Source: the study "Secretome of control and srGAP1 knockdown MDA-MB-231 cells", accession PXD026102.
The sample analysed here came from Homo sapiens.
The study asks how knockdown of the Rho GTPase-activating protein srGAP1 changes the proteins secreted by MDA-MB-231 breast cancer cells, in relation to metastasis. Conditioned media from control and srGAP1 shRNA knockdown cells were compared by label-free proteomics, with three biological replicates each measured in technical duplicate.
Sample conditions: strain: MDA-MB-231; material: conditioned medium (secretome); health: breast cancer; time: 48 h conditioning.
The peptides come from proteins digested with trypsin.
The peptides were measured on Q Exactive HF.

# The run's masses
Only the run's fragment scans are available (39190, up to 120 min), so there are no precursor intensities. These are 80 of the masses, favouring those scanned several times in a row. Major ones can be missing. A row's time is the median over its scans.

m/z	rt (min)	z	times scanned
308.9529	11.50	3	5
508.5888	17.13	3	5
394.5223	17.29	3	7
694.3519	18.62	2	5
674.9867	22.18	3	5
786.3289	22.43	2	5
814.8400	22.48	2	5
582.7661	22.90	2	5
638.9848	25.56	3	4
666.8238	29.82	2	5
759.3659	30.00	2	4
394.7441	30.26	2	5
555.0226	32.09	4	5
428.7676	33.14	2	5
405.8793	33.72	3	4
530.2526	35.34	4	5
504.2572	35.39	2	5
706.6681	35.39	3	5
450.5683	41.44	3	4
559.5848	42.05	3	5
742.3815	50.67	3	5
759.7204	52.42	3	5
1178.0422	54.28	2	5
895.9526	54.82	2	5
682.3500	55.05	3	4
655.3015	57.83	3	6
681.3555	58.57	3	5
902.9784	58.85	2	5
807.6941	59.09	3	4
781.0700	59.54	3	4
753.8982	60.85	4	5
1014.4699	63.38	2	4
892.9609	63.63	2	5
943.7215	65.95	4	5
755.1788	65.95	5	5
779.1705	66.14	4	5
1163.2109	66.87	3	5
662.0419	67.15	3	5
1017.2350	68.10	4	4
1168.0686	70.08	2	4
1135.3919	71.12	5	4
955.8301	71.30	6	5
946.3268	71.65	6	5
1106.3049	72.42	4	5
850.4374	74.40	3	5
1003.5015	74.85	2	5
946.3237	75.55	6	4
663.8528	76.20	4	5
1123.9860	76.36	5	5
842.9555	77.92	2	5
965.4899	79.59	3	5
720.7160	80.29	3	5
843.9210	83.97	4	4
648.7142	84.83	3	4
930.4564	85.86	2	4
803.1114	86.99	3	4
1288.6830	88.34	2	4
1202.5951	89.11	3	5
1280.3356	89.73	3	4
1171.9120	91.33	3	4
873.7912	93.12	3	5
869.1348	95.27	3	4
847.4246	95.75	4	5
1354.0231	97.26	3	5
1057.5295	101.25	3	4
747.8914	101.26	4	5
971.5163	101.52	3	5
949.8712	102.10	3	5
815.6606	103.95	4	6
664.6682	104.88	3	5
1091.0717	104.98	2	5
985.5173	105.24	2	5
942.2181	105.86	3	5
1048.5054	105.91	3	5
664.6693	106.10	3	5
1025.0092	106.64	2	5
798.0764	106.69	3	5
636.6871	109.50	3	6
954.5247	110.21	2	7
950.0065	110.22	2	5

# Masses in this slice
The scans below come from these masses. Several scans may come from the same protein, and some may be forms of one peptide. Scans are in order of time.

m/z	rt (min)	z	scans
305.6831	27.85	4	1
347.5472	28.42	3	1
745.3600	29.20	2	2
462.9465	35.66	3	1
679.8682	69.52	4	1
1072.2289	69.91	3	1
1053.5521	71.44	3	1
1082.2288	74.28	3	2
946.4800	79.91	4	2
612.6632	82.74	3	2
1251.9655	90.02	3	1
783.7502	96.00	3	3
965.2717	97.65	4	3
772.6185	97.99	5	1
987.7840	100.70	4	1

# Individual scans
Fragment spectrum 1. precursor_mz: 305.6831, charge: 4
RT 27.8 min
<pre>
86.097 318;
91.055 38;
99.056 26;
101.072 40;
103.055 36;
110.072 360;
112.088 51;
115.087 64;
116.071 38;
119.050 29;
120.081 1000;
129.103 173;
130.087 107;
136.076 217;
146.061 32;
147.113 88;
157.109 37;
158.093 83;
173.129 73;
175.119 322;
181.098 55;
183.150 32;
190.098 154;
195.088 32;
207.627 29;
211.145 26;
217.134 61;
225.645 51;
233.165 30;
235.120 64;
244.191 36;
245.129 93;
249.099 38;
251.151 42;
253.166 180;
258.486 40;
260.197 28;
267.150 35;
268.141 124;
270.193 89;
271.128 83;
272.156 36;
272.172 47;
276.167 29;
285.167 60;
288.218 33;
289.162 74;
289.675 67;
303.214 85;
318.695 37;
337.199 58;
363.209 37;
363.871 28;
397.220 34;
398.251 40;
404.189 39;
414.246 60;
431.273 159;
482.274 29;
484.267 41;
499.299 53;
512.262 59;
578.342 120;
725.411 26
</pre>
Peak labels: {"175.12": "y1 +R", "303.21": "y2 +K", "431.27": "y3 +Q", "578.34": "y4 +F", "289.68": "y4++", "725.41": "y5 +F", "363.21": "y5++", "270.19": "b2 +LR", "398.25": "b3 +Q", "157.11": "y1-H2O", "158.09": "y1-NH3", "414.25": "y3-NH3", "207.63": "y3-NH3++", "253.17": "b2-NH3", "217.13": "PF-CO internal", "245.13": "PF internal", "285.17": "RQ internal", "86.10": "imm(L/I)", "101.07": "imm(Q)", "112.09": "imm(R-NH3)", "120.08": "imm(F)"}
Candidates:
* LRQPFFQKR | 99%
Source protein: Protein SET (SET, Q01105) (or a close relative)

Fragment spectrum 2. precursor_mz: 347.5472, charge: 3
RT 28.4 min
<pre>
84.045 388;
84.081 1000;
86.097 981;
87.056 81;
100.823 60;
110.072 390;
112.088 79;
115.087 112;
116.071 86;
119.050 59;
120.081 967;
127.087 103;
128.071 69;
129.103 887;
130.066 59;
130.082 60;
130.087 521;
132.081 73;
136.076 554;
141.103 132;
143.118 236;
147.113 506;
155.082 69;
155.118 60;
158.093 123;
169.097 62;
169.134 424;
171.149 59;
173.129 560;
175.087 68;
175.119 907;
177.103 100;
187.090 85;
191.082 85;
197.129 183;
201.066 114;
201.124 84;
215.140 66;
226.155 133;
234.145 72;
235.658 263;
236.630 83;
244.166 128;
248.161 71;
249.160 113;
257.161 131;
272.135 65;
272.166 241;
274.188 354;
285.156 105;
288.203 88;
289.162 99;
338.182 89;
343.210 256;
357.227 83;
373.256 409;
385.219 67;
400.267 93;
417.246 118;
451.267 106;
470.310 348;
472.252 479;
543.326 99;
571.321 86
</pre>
Peak labels: {"175.12": "y1 +R", "274.19": "y2 +V", "373.26": "y3 +V", "470.31": "y4 +P", "235.66": "y4++", "201.12": "b2 +SI", "357.23": "b3 +R", "472.25": "b4 +D", "236.63": "b4++", "571.32": "b5 +V", "158.09": "y1-NH3", "257.16": "y2-NH3", "173.13": "a2", "543.33": "a5", "385.22": "IRD internal", "86.10": "imm(L/I)", "112.09": "imm(R-NH3)"}
Candidates:
* SIRDVPVVR | 99%
Source protein: Exostosin-2 (EXT2, Q93063)

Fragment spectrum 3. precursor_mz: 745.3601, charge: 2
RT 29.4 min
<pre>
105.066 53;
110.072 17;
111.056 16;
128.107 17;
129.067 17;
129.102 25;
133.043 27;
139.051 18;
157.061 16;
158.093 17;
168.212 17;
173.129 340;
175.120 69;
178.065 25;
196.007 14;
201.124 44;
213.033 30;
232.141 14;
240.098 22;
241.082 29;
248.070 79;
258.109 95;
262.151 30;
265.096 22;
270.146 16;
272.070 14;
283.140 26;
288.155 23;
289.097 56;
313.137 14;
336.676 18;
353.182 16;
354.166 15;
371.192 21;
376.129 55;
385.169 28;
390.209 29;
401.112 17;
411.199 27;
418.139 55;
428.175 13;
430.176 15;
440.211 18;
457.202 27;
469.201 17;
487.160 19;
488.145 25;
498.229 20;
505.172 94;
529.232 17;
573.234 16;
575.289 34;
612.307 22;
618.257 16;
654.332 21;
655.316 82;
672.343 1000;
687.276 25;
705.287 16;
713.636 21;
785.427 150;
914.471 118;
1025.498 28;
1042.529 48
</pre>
Peak labels: {"175.12": "y1 +R", "262.15": "y2 +S", "390.21": "y3 +Q", "575.29": "y5 +GQ", "672.34": "y6 +P", "336.68": "y6++", "785.43": "y7 +I", "914.47": "y8 +E", "1042.53": "y9 +Q", "201.12": "b2 +SI", "288.16": "b3 +S", "705.29": "b6 +C(+57.02)QE", "158.09": "y1-NH3", "654.33": "y6-H2O", "655.32": "y6-NH3", "1025.50": "y9-NH3", "270.15": "b3-H2O", "430.18": "b4-H2O", "687.28": "b6-H2O", "173.13": "a2", "240.10": "QE-H2O internal", "248.07": "SC(+57.02) internal", "258.11": "QE internal", "283.14": "PGQ internal", "289.10": "C(+57.02)Q internal", "353.18": "QEI-H2O internal", "371.19": "QEI internal", "376.13": "SC(+57.02)Q internal", "411.20": "PGQQ internal", "418.14": "C(+57.02)QE internal", "498.23": "PGQQS internal", "505.17": "SC(+57.02)QE internal", "133.04": "imm(C(cam))"}
Candidates:
* SISC(+57.02)QEIPGQQSR | 99%
Source protein: Properdin (CFP, P27918)

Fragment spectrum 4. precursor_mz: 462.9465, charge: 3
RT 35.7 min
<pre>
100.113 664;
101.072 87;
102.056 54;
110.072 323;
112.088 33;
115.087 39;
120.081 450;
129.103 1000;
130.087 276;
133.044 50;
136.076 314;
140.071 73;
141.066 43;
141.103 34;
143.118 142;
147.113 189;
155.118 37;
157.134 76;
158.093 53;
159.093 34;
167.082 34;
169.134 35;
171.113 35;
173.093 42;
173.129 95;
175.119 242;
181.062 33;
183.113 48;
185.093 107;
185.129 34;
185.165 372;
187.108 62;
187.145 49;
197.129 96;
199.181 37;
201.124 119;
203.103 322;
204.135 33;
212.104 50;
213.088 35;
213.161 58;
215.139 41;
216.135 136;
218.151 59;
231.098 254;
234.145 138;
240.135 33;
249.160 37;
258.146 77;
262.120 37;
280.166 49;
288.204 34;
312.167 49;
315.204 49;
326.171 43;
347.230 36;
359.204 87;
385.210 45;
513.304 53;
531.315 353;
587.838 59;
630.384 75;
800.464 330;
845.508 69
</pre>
Peak labels: {"147.11": "y1 +K", "234.15": "y2 +S", "347.23": "y3 +L", "531.32": "y5 +PS", "630.38": "y6 +V", "845.51": "y8 +SK", "587.84": "y11++ +TEV", "213.16": "b2 +VI", "129.10": "y1-H2O", "130.09": "y1-NH3", "216.14": "y2-H2O", "513.30": "y5-H2O", "185.17": "a2", "315.20": "VSK internal", "385.21": "PSLS internal", "102.06": "imm(E)"}
Candidates:
* VITEVSKVPSLSK | 99%
Source protein: Exostosin-2 (EXT2, Q93063)

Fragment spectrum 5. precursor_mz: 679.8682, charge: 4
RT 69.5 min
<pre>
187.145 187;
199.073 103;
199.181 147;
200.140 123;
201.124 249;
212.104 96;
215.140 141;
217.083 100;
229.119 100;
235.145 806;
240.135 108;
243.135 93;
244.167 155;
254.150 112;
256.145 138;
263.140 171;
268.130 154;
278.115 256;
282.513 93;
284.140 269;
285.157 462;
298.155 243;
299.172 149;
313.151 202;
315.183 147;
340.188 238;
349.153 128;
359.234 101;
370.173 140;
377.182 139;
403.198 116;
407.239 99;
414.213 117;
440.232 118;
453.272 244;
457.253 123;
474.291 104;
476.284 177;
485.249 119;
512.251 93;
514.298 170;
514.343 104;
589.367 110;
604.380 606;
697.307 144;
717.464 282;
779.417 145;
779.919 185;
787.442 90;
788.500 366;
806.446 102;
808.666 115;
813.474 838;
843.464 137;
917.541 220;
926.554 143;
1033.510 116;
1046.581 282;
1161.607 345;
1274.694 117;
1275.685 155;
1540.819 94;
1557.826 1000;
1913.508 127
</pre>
Peak labels: {"604.38": "y5", "717.46": "y6 +I", "359.23": "y6++", "788.50": "y7 +A", "917.54": "y8 +E", "1046.58": "y9 +E", "1161.61": "y10 +D", "1274.69": "y11 +L", "1557.83": "y13 +PW", "779.42": "y13++", "843.46": "y14++ +K", "263.14": "b2 +VY", "377.18": "b3 +N", "200.14": "y3-NH3++", "235.15": "a2", "285.16": "NAV internal", "299.17": "ANL internal", "349.15": "YNA internal", "414.21": "NLW internal", "485.25": "ANLW internal", "512.25": "PWLD internal", "779.92": "y13++ isotope"}
Candidates:
* VYNAVANLWKPWLDEEAISTLRK | 99%
Source protein: Cyclic GMP-AMP phosphodiesterase SMPDL3A (SMPDL3A, Q92484)

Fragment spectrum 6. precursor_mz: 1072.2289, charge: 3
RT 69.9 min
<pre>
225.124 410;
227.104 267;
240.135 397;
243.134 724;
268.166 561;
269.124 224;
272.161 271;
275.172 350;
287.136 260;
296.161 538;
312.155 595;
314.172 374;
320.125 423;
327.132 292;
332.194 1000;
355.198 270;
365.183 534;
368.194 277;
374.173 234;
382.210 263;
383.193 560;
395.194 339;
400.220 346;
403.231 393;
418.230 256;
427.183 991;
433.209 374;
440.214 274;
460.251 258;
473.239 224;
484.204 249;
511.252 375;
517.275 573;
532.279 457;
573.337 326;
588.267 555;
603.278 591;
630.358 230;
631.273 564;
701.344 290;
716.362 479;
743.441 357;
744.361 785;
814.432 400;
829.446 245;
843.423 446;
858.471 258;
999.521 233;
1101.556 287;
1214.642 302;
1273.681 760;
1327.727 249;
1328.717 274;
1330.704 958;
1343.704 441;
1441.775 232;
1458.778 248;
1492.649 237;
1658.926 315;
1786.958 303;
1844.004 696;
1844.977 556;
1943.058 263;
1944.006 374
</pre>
Peak labels: {"332.19": "y2 +K(+57.02)Q", "403.23": "y3 +A", "517.28": "y4 +N", "630.36": "y5 +I", "743.44": "y6 +I", "858.47": "y7 +D", "1330.70": "y11", "1658.93": "y14 +SLK", "1786.96": "y16 +GA", "1844.00": "y17 +G", "1943.06": "y18 +V", "1343.70": "y25++", "243.13": "b2 +EL", "314.17": "b3 +A", "1441.78": "y12-NH3", "225.12": "b2-H2O", "296.16": "b3-H2O", "383.19": "b4-H2O", "511.25": "b5-H2O", "269.12": "ASQ-H2O internal", "272.16": "LAS internal", "287.14": "ASQ internal", "312.16": "PDV internal", "320.13": "DGF internal", "355.20": "KPE internal", "374.17": "PEF internal", "400.22": "LASQ internal", "427.18": "PDVD internal", "433.21": "DGFL internal", "440.21": "QPDV internal", "473.24": "PEFV internal", "484.20": "PDVDG internal", "588.27": "PEFVD internal", "631.27": "PDVDGF internal"}
Candidates:
* ELASQPDVDGFLVGGASLKPEFVDIINAK(+57.02)Q | 70%
Source protein: Triosephosphate isomerase (TPI1, P60174), if the peptide is right

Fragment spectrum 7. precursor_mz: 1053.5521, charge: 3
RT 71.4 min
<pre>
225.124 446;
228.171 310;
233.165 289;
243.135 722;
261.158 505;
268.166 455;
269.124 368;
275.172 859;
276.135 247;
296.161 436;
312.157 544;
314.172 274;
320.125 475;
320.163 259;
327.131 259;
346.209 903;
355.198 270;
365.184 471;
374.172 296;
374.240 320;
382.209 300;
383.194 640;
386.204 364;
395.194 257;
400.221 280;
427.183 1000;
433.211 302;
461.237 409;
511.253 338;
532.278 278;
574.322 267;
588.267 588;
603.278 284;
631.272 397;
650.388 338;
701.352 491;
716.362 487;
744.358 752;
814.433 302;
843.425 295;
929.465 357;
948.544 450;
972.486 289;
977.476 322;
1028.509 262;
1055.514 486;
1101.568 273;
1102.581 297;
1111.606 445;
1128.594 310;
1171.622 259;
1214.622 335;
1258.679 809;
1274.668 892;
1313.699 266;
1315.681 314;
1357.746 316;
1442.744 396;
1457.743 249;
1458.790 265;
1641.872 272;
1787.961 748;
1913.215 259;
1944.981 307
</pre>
Peak labels: {"275.17": "y2 +KQ", "346.21": "y3 +A", "461.24": "y4 +N(+0.98)", "574.32": "y5 +I", "1274.67": "y11", "1787.96": "y17", "243.14": "b2 +EL", "314.17": "b3 +A", "1442.74": "b28++", "225.12": "b2-H2O", "296.16": "b3-H2O", "383.19": "b4-H2O", "511.25": "b5-H2O", "312.16": "PDV internal", "320.13": "DGF internal", "355.20": "KPE internal", "374.17": "PEF internal", "400.22": "LASQ internal", "427.18": "PDVD internal", "433.21": "DGFL internal", "588.27": "PEFVD internal", "631.27": "PDVDGF internal", "701.35": "PEFVDI internal"}
Candidates:
* ELASQPDVDGFLVGGASLKPEFVDIIN(+0.98)AKQ | 90%
Source protein: Triosephosphate isomerase (TPI1, P60174)

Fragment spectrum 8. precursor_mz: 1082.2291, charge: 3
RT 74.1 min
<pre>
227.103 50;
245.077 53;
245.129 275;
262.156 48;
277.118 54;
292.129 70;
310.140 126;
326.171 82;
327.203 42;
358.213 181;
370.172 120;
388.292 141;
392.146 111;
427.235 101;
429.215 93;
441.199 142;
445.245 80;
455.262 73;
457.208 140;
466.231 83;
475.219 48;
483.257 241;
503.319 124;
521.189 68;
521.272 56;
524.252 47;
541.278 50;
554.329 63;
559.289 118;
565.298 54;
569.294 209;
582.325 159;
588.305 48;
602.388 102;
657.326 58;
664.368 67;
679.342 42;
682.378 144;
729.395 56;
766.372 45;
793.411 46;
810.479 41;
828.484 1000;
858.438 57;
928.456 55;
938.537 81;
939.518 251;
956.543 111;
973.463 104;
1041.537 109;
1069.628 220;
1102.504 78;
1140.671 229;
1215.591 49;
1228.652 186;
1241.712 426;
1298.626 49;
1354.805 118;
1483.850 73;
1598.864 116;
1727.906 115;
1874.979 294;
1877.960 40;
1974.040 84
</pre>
Peak labels: {"388.29": "y3 +KLK", "503.32": "y4 +D", "602.39": "y5 +V", "828.48": "y7 +PE", "956.54": "y8 +Q", "1069.63": "y9 +L", "1140.67": "y10 +A", "1241.71": "y11 +T", "1354.81": "y12 +I", "1483.85": "y13 +E", "1598.86": "y14 +D", "1727.91": "y15 +E", "1874.98": "y16 +F", "1974.04": "y17 +V", "1228.65": "y22++", "475.22": "b4", "588.31": "b5 +L", "810.48": "y7-H2O", "938.54": "y8-H2O", "939.52": "y8-NH3", "310.14": "b3-H2O", "457.21": "b4-H2O", "657.33": "b6-H2O", "227.10": "PE internal", "245.08": "ED internal", "245.13": "PF internal", "277.12": "FE internal", "326.17": "PEV internal", "327.20": "NLV internal", "358.21": "PFL internal", "370.17": "NPGT internal", "392.15": "FED internal", "441.20": "PEVD internal", "445.25": "PFLS internal", "483.26": "PGTNL internal", "521.19": "FEDE internal", "559.29": "PFLSN internal", "569.29": "PEVDK internal", "582.33": "PGTNLV internal", "682.38": "PEVDKL internal"}
Candidates:
* ETPFLSNPGTNLVFEDEITALQPEVDKLK | 99%
Source protein: 5'-nucleotidase (NT5E, P21589)

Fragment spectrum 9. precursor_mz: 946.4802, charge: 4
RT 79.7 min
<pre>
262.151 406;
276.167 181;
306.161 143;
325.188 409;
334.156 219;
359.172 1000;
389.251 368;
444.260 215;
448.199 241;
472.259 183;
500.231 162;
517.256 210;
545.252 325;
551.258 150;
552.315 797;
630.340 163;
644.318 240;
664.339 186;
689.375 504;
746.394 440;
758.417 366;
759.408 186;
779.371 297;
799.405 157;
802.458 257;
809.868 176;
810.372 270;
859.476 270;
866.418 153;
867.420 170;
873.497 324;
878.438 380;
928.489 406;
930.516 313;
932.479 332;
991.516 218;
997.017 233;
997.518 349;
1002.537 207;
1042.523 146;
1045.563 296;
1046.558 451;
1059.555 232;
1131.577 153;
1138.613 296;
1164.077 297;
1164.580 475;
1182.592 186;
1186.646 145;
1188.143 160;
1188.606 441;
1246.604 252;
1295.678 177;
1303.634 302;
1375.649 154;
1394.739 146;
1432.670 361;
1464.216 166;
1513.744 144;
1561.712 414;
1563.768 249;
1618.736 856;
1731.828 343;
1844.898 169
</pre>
Peak labels: {"276.17": "y2 +TR", "389.25": "y3 +L", "552.32": "y4 +Y", "746.39": "y5 +H(+57.02)", "859.48": "y6 +L", "930.52": "y7 +A", "1059.56": "y8 +E", "1188.61": "y9 +E", "1303.63": "y10 +D", "1432.67": "y11 +E", "1561.71": "y12 +E", "1618.74": "y13 +G", "809.87": "y13++", "1731.83": "y14 +L", "866.42": "y14++", "1844.90": "y15 +L", "1164.08": "y20++", "1513.74": "y26++", "1042.52": "y27+++ +V", "325.19": "b3 +IPN", "472.26": "b4 +F", "444.26": "a4", "359.17": "PNF internal", "448.20": "NFW internal", "545.25": "PNFW internal", "644.32": "PNFWV internal", "810.37": "y13++ isotope", "1164.58": "y20++ isotope"}
Candidates:
* IPNFWVTTFVNHPQVSALLGEEDEEALH(+57.02)YLTR | 30%
* IPNFWVTTFVNHPQVSALLGEE(+57.02)DEEALHYLTR | 10%
* IPNFWVTTFVNHPQVSALLGEEDE(+57.02)EALHYLTR | 10%
* IPNFWVTTFVNHPQVSALLGE(+57.02)EDEEALHYLTR | 10%
The doubt is over which residue is modified.
Source protein: Protein SET (SET, Q01105), if the peptide is right

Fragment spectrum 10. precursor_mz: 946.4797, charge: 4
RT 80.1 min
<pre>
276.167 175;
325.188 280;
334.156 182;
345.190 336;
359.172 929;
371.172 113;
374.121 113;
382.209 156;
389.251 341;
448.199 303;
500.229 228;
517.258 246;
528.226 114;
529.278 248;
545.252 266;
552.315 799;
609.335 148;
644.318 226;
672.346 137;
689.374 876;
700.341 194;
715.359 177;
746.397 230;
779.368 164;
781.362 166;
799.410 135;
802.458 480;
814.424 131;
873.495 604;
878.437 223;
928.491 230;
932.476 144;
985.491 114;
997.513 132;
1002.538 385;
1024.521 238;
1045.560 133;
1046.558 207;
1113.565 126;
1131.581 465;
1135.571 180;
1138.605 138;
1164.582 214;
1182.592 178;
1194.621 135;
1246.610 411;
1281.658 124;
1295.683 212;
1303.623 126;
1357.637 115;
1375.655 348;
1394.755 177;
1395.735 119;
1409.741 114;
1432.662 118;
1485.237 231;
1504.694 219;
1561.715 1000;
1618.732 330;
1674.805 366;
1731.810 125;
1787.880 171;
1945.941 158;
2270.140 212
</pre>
Peak labels: {"276.17": "y2 +TR", "389.25": "y3 +L", "552.32": "y4 +Y", "689.37": "y5 +H", "345.19": "y5++", "802.46": "y6 +L", "873.50": "y7 +A", "1002.54": "y8 +E", "1131.58": "y9 +E", "1246.61": "y10 +D", "1375.66": "y11 +E", "1504.69": "y12 +E", "1561.72": "y13 +G", "781.36": "y13++", "1674.81": "y14 +L", "1787.88": "y15 +L", "1945.94": "y17 +SA", "2270.14": "y20 +PQV", "1135.57": "y20++", "1485.24": "y26++", "382.21": "b3 +(+57.02)-IPN", "529.28": "b4 +F", "715.36": "b5 +W", "814.42": "b6 +V", "672.35": "y5-NH3", "1113.57": "y9-H2O", "1357.64": "y11-H2O", "325.19": "PQV internal", "334.16": "FW internal", "359.17": "PNF internal", "374.12": "EED internal", "448.20": "NFW internal", "545.25": "PNFW internal", "644.32": "PNFWV internal"}
Candidates:
* (+57.02)-IPNFWVTTFVNHPQVSALLGEEDEEALHYLTR | 70%
Source protein: Protein SET (SET, Q01105), if the peptide is right

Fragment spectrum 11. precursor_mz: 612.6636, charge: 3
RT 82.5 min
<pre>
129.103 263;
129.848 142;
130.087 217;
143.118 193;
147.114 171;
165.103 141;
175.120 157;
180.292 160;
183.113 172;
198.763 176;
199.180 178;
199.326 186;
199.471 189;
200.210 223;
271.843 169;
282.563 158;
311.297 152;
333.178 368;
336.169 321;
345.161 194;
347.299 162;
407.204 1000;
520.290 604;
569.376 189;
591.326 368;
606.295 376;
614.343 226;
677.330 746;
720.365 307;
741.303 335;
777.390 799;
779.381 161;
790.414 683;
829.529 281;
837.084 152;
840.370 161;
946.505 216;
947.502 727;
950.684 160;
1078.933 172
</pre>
Peak labels: {"147.11": "y1 +K", "333.18": "y3 +GE", "606.30": "y5 +C(+57.02)I", "677.33": "y6 +A", "790.41": "y7 +I", "946.51": "y9 +GV", "336.17": "b3 +(+27.99)-VAH", "407.20": "b4 +A", "520.29": "b5 +L", "591.33": "b6 +A", "720.37": "b7 +E", "777.39": "b8 +G", "947.50": "b10 +LG", "129.10": "y1-H2O", "130.09": "y1-NH3", "345.16": "IAC(+57.02) internal"}
Candidates:
* (+27.99)-VAHALAEGLGVIAC(+57.02)IGEK | 90%
Source protein: Triosephosphate isomerase (TPI1, P60174)

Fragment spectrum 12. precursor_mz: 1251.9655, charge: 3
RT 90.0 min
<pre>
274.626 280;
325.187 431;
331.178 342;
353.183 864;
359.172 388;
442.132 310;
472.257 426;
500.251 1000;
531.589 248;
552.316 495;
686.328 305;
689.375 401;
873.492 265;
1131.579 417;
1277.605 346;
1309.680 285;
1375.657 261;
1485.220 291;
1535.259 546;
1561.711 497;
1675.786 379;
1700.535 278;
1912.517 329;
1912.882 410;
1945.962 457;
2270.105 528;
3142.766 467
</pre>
Peak labels: {"552.32": "y4", "689.38": "y5 +H", "873.49": "y7 +AL", "1131.58": "y9 +EE", "1375.66": "y11 +ED", "1561.71": "y13 +GE", "1945.96": "y17", "2270.11": "y20 +PQV", "1485.22": "y26++", "353.18": "b3 +(+27.99)-IPN", "500.25": "b4 +F", "686.33": "b5 +W", "325.19": "a3", "472.26": "a4", "359.17": "PNF internal"}
Candidates:
* (+27.99)-IPNFWVTTFVNHPQVSALLGEEDEEALHYLTR | 40%
Source protein: Protein SET (SET, Q01105), if the peptide is right

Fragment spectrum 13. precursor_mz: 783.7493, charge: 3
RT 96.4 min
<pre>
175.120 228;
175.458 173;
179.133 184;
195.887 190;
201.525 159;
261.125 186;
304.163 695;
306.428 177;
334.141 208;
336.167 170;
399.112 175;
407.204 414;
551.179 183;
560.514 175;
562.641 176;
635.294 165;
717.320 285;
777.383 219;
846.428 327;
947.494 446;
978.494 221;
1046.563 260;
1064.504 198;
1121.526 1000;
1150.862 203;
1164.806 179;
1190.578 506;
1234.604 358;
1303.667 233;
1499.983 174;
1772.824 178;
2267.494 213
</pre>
Peak labels: {"175.12": "y1 +R", "304.16": "y2 +E", "846.43": "y7", "1190.58": "y10 +AC(+57.02)I", "1303.67": "y11 +I", "336.17": "b3 +(+27.99)-VAH", "407.20": "b4 +A", "777.38": "b8", "947.49": "b10 +LG", "1046.56": "b11 +V"}
Candidates:
* (+27.99)-VAHALAEGLGVIAC(+57.02)IGEKLDER | 35%
Source protein: Triosephosphate isomerase (TPI1, P60174), if the peptide is right

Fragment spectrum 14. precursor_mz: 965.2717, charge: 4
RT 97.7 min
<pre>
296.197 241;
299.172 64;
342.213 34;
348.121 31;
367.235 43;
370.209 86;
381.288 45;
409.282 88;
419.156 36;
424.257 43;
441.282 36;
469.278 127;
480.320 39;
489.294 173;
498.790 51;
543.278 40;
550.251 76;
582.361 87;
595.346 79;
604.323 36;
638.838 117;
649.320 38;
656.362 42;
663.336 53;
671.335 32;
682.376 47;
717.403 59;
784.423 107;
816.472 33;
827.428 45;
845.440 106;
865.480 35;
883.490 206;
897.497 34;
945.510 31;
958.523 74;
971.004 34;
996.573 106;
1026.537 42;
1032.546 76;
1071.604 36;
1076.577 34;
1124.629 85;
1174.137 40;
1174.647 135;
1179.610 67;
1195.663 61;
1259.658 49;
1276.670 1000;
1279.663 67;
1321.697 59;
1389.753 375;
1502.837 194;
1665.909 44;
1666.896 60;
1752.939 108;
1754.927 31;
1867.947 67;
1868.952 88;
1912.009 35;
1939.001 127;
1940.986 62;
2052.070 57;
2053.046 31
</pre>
Peak labels: {"489.29": "y3 +WKR", "604.32": "y4 +D", "717.40": "y5 +L", "816.47": "y6 +V", "945.51": "y7 +E", "1032.55": "y8 +S", "1179.61": "y9 +F", "1276.67": "y10 +P", "638.84": "y10++", "1389.75": "y11 +L", "1502.84": "y12 +I", "1665.91": "y13 +Y", "1752.94": "y14 +S", "1867.95": "y15 +D", "1939.00": "y16 +A", "2052.07": "y17 +I", "1026.54": "y17++", "1174.14": "y20++ +PVV", "299.17": "b3 +LGQ", "370.21": "b4 +A", "469.28": "b5 +V", "582.36": "b6 +L", "784.42": "b8 +SD", "883.49": "b9 +V", "996.57": "b10 +L", "1124.63": "b11 +Q", "1195.66": "b12 +A", "1259.66": "y10-NH3", "865.48": "b9-H2O", "342.21": "a4", "441.28": "a5", "296.20": "VPV internal", "409.28": "PVVI internal", "480.32": "PVVIA internal", "595.35": "PVVIAD internal", "1868.95": "y15 isotope"}
Candidates:
* LGQAVLSDVLQAGC(+57.02)VPVVIADSYILPFSEVLDWKR | 99%
Source protein: Exostosin-2 (EXT2, Q93063)

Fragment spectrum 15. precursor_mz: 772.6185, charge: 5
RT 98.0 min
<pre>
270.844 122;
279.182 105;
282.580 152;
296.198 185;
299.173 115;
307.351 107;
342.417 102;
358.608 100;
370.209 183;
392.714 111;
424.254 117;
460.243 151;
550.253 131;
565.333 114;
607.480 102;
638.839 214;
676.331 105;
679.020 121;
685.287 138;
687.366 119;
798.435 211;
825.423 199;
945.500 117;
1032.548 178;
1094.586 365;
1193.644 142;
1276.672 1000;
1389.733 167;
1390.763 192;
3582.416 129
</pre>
Peak labels: {"1032.55": "y8", "1276.67": "y10 +PF", "638.84": "y10++", "299.17": "b3 +LGQ", "370.21": "b4 +A", "565.33": "b6-NH3", "296.20": "VPV internal"}
Candidates:
* LGQAVLSDVLQAGC(+57.02)VPVVIADSYILPFSEVLDWKR with an M+1 precursor | 55%
Source protein: Exostosin-2 (EXT2, Q93063), if the peptide is right

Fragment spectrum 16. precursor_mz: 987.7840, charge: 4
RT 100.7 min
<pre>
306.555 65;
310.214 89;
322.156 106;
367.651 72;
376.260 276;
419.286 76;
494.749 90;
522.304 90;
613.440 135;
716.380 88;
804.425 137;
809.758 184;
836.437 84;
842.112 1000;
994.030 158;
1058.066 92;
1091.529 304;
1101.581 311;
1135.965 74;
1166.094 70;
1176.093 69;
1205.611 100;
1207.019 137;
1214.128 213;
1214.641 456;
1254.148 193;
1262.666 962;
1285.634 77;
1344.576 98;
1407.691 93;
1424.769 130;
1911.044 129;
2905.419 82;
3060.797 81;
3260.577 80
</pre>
Peak labels: {"522.30": "y4", "1285.63": "y10", "994.03": "y17++", "1058.07": "y18++ +Q", "1214.13": "y21++ +PQS", "809.76": "y21+++", "1262.67": "y22++ +P", "842.11": "y22+++", "1101.58": "b10", "1424.77": "b13 +PLI", "1205.61": "y21-NH3++", "1254.15": "y22-NH3++"}
Candidates:
* WGSVSNPLFLPLIPPQSQGFTAIVLTYDRVESLFR | 60%
Source protein: Exostosin-2 (EXT2, Q93063), if the peptide is right

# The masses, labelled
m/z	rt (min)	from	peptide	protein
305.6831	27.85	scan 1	LRQPFFQKR	SET (or a close relative)
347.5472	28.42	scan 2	SIRDVPVVR	EXT2
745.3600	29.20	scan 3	SISC(+57.02)QEIPGQQSR	CFP
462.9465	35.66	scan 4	VITEVSKVPSLSK	EXT2
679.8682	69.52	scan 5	VYNAVANLWKPWLDEEAISTLRK	SMPDL3A
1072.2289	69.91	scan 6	ELASQPDVDGFLVGGASLKPEFVDIINAK(+57.02)Q (uncertain)	TPI1, if the peptide is right
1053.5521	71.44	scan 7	ELASQPDVDGFLVGGASLKPEFVDIIN(+0.98)AKQ	TPI1
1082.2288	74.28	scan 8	ETPFLSNPGTNLVFEDEITALQPEVDKLK	NT5E
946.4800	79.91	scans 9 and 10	(+57.02)-IPNFWVTTFVNHPQVSALLGEEDEEALHYLTR (uncertain)	SET, if the peptide is right
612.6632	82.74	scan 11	(+27.99)-VAHALAEGLGVIAC(+57.02)IGEK	TPI1
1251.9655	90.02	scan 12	(+27.99)-IPNFWVTTFVNHPQVSALLGEEDEEALHYLTR (only a guess)	SET, if the peptide is right
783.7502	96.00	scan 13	(+27.99)-VAHALAEGLGVIAC(+57.02)IGEKLDER (only a guess)	TPI1, if the peptide is right
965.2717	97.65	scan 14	LGQAVLSDVLQAGC(+57.02)VPVVIADSYILPFSEVLDWKR	EXT2
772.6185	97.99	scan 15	LGQAVLSDVLQAGC(+57.02)VPVVIADSYILPFSEVLDWKR with an M+1 precursor (uncertain)	EXT2, if the peptide is right
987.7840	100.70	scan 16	WGSVSNPLFLPLIPPQSQGFTAIVLTYDRVESLFR (uncertain)	EXT2, if the peptide is right

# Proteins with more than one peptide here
- Scans 2, 4 and 14: 3 peptides of Exostosin-2 (EXT2, Q93063). These scans cover residues 62-70, 326-360 and 472-484 of its 718 residues. Scans 15 and 16 may belong here too.
- Scans 7 and 11: 2 peptides of Triosephosphate isomerase (TPI1, P60174). These scans cover residues 114-131 and 220-249 of its 249 residues. Scans 6 and 13 may belong here too.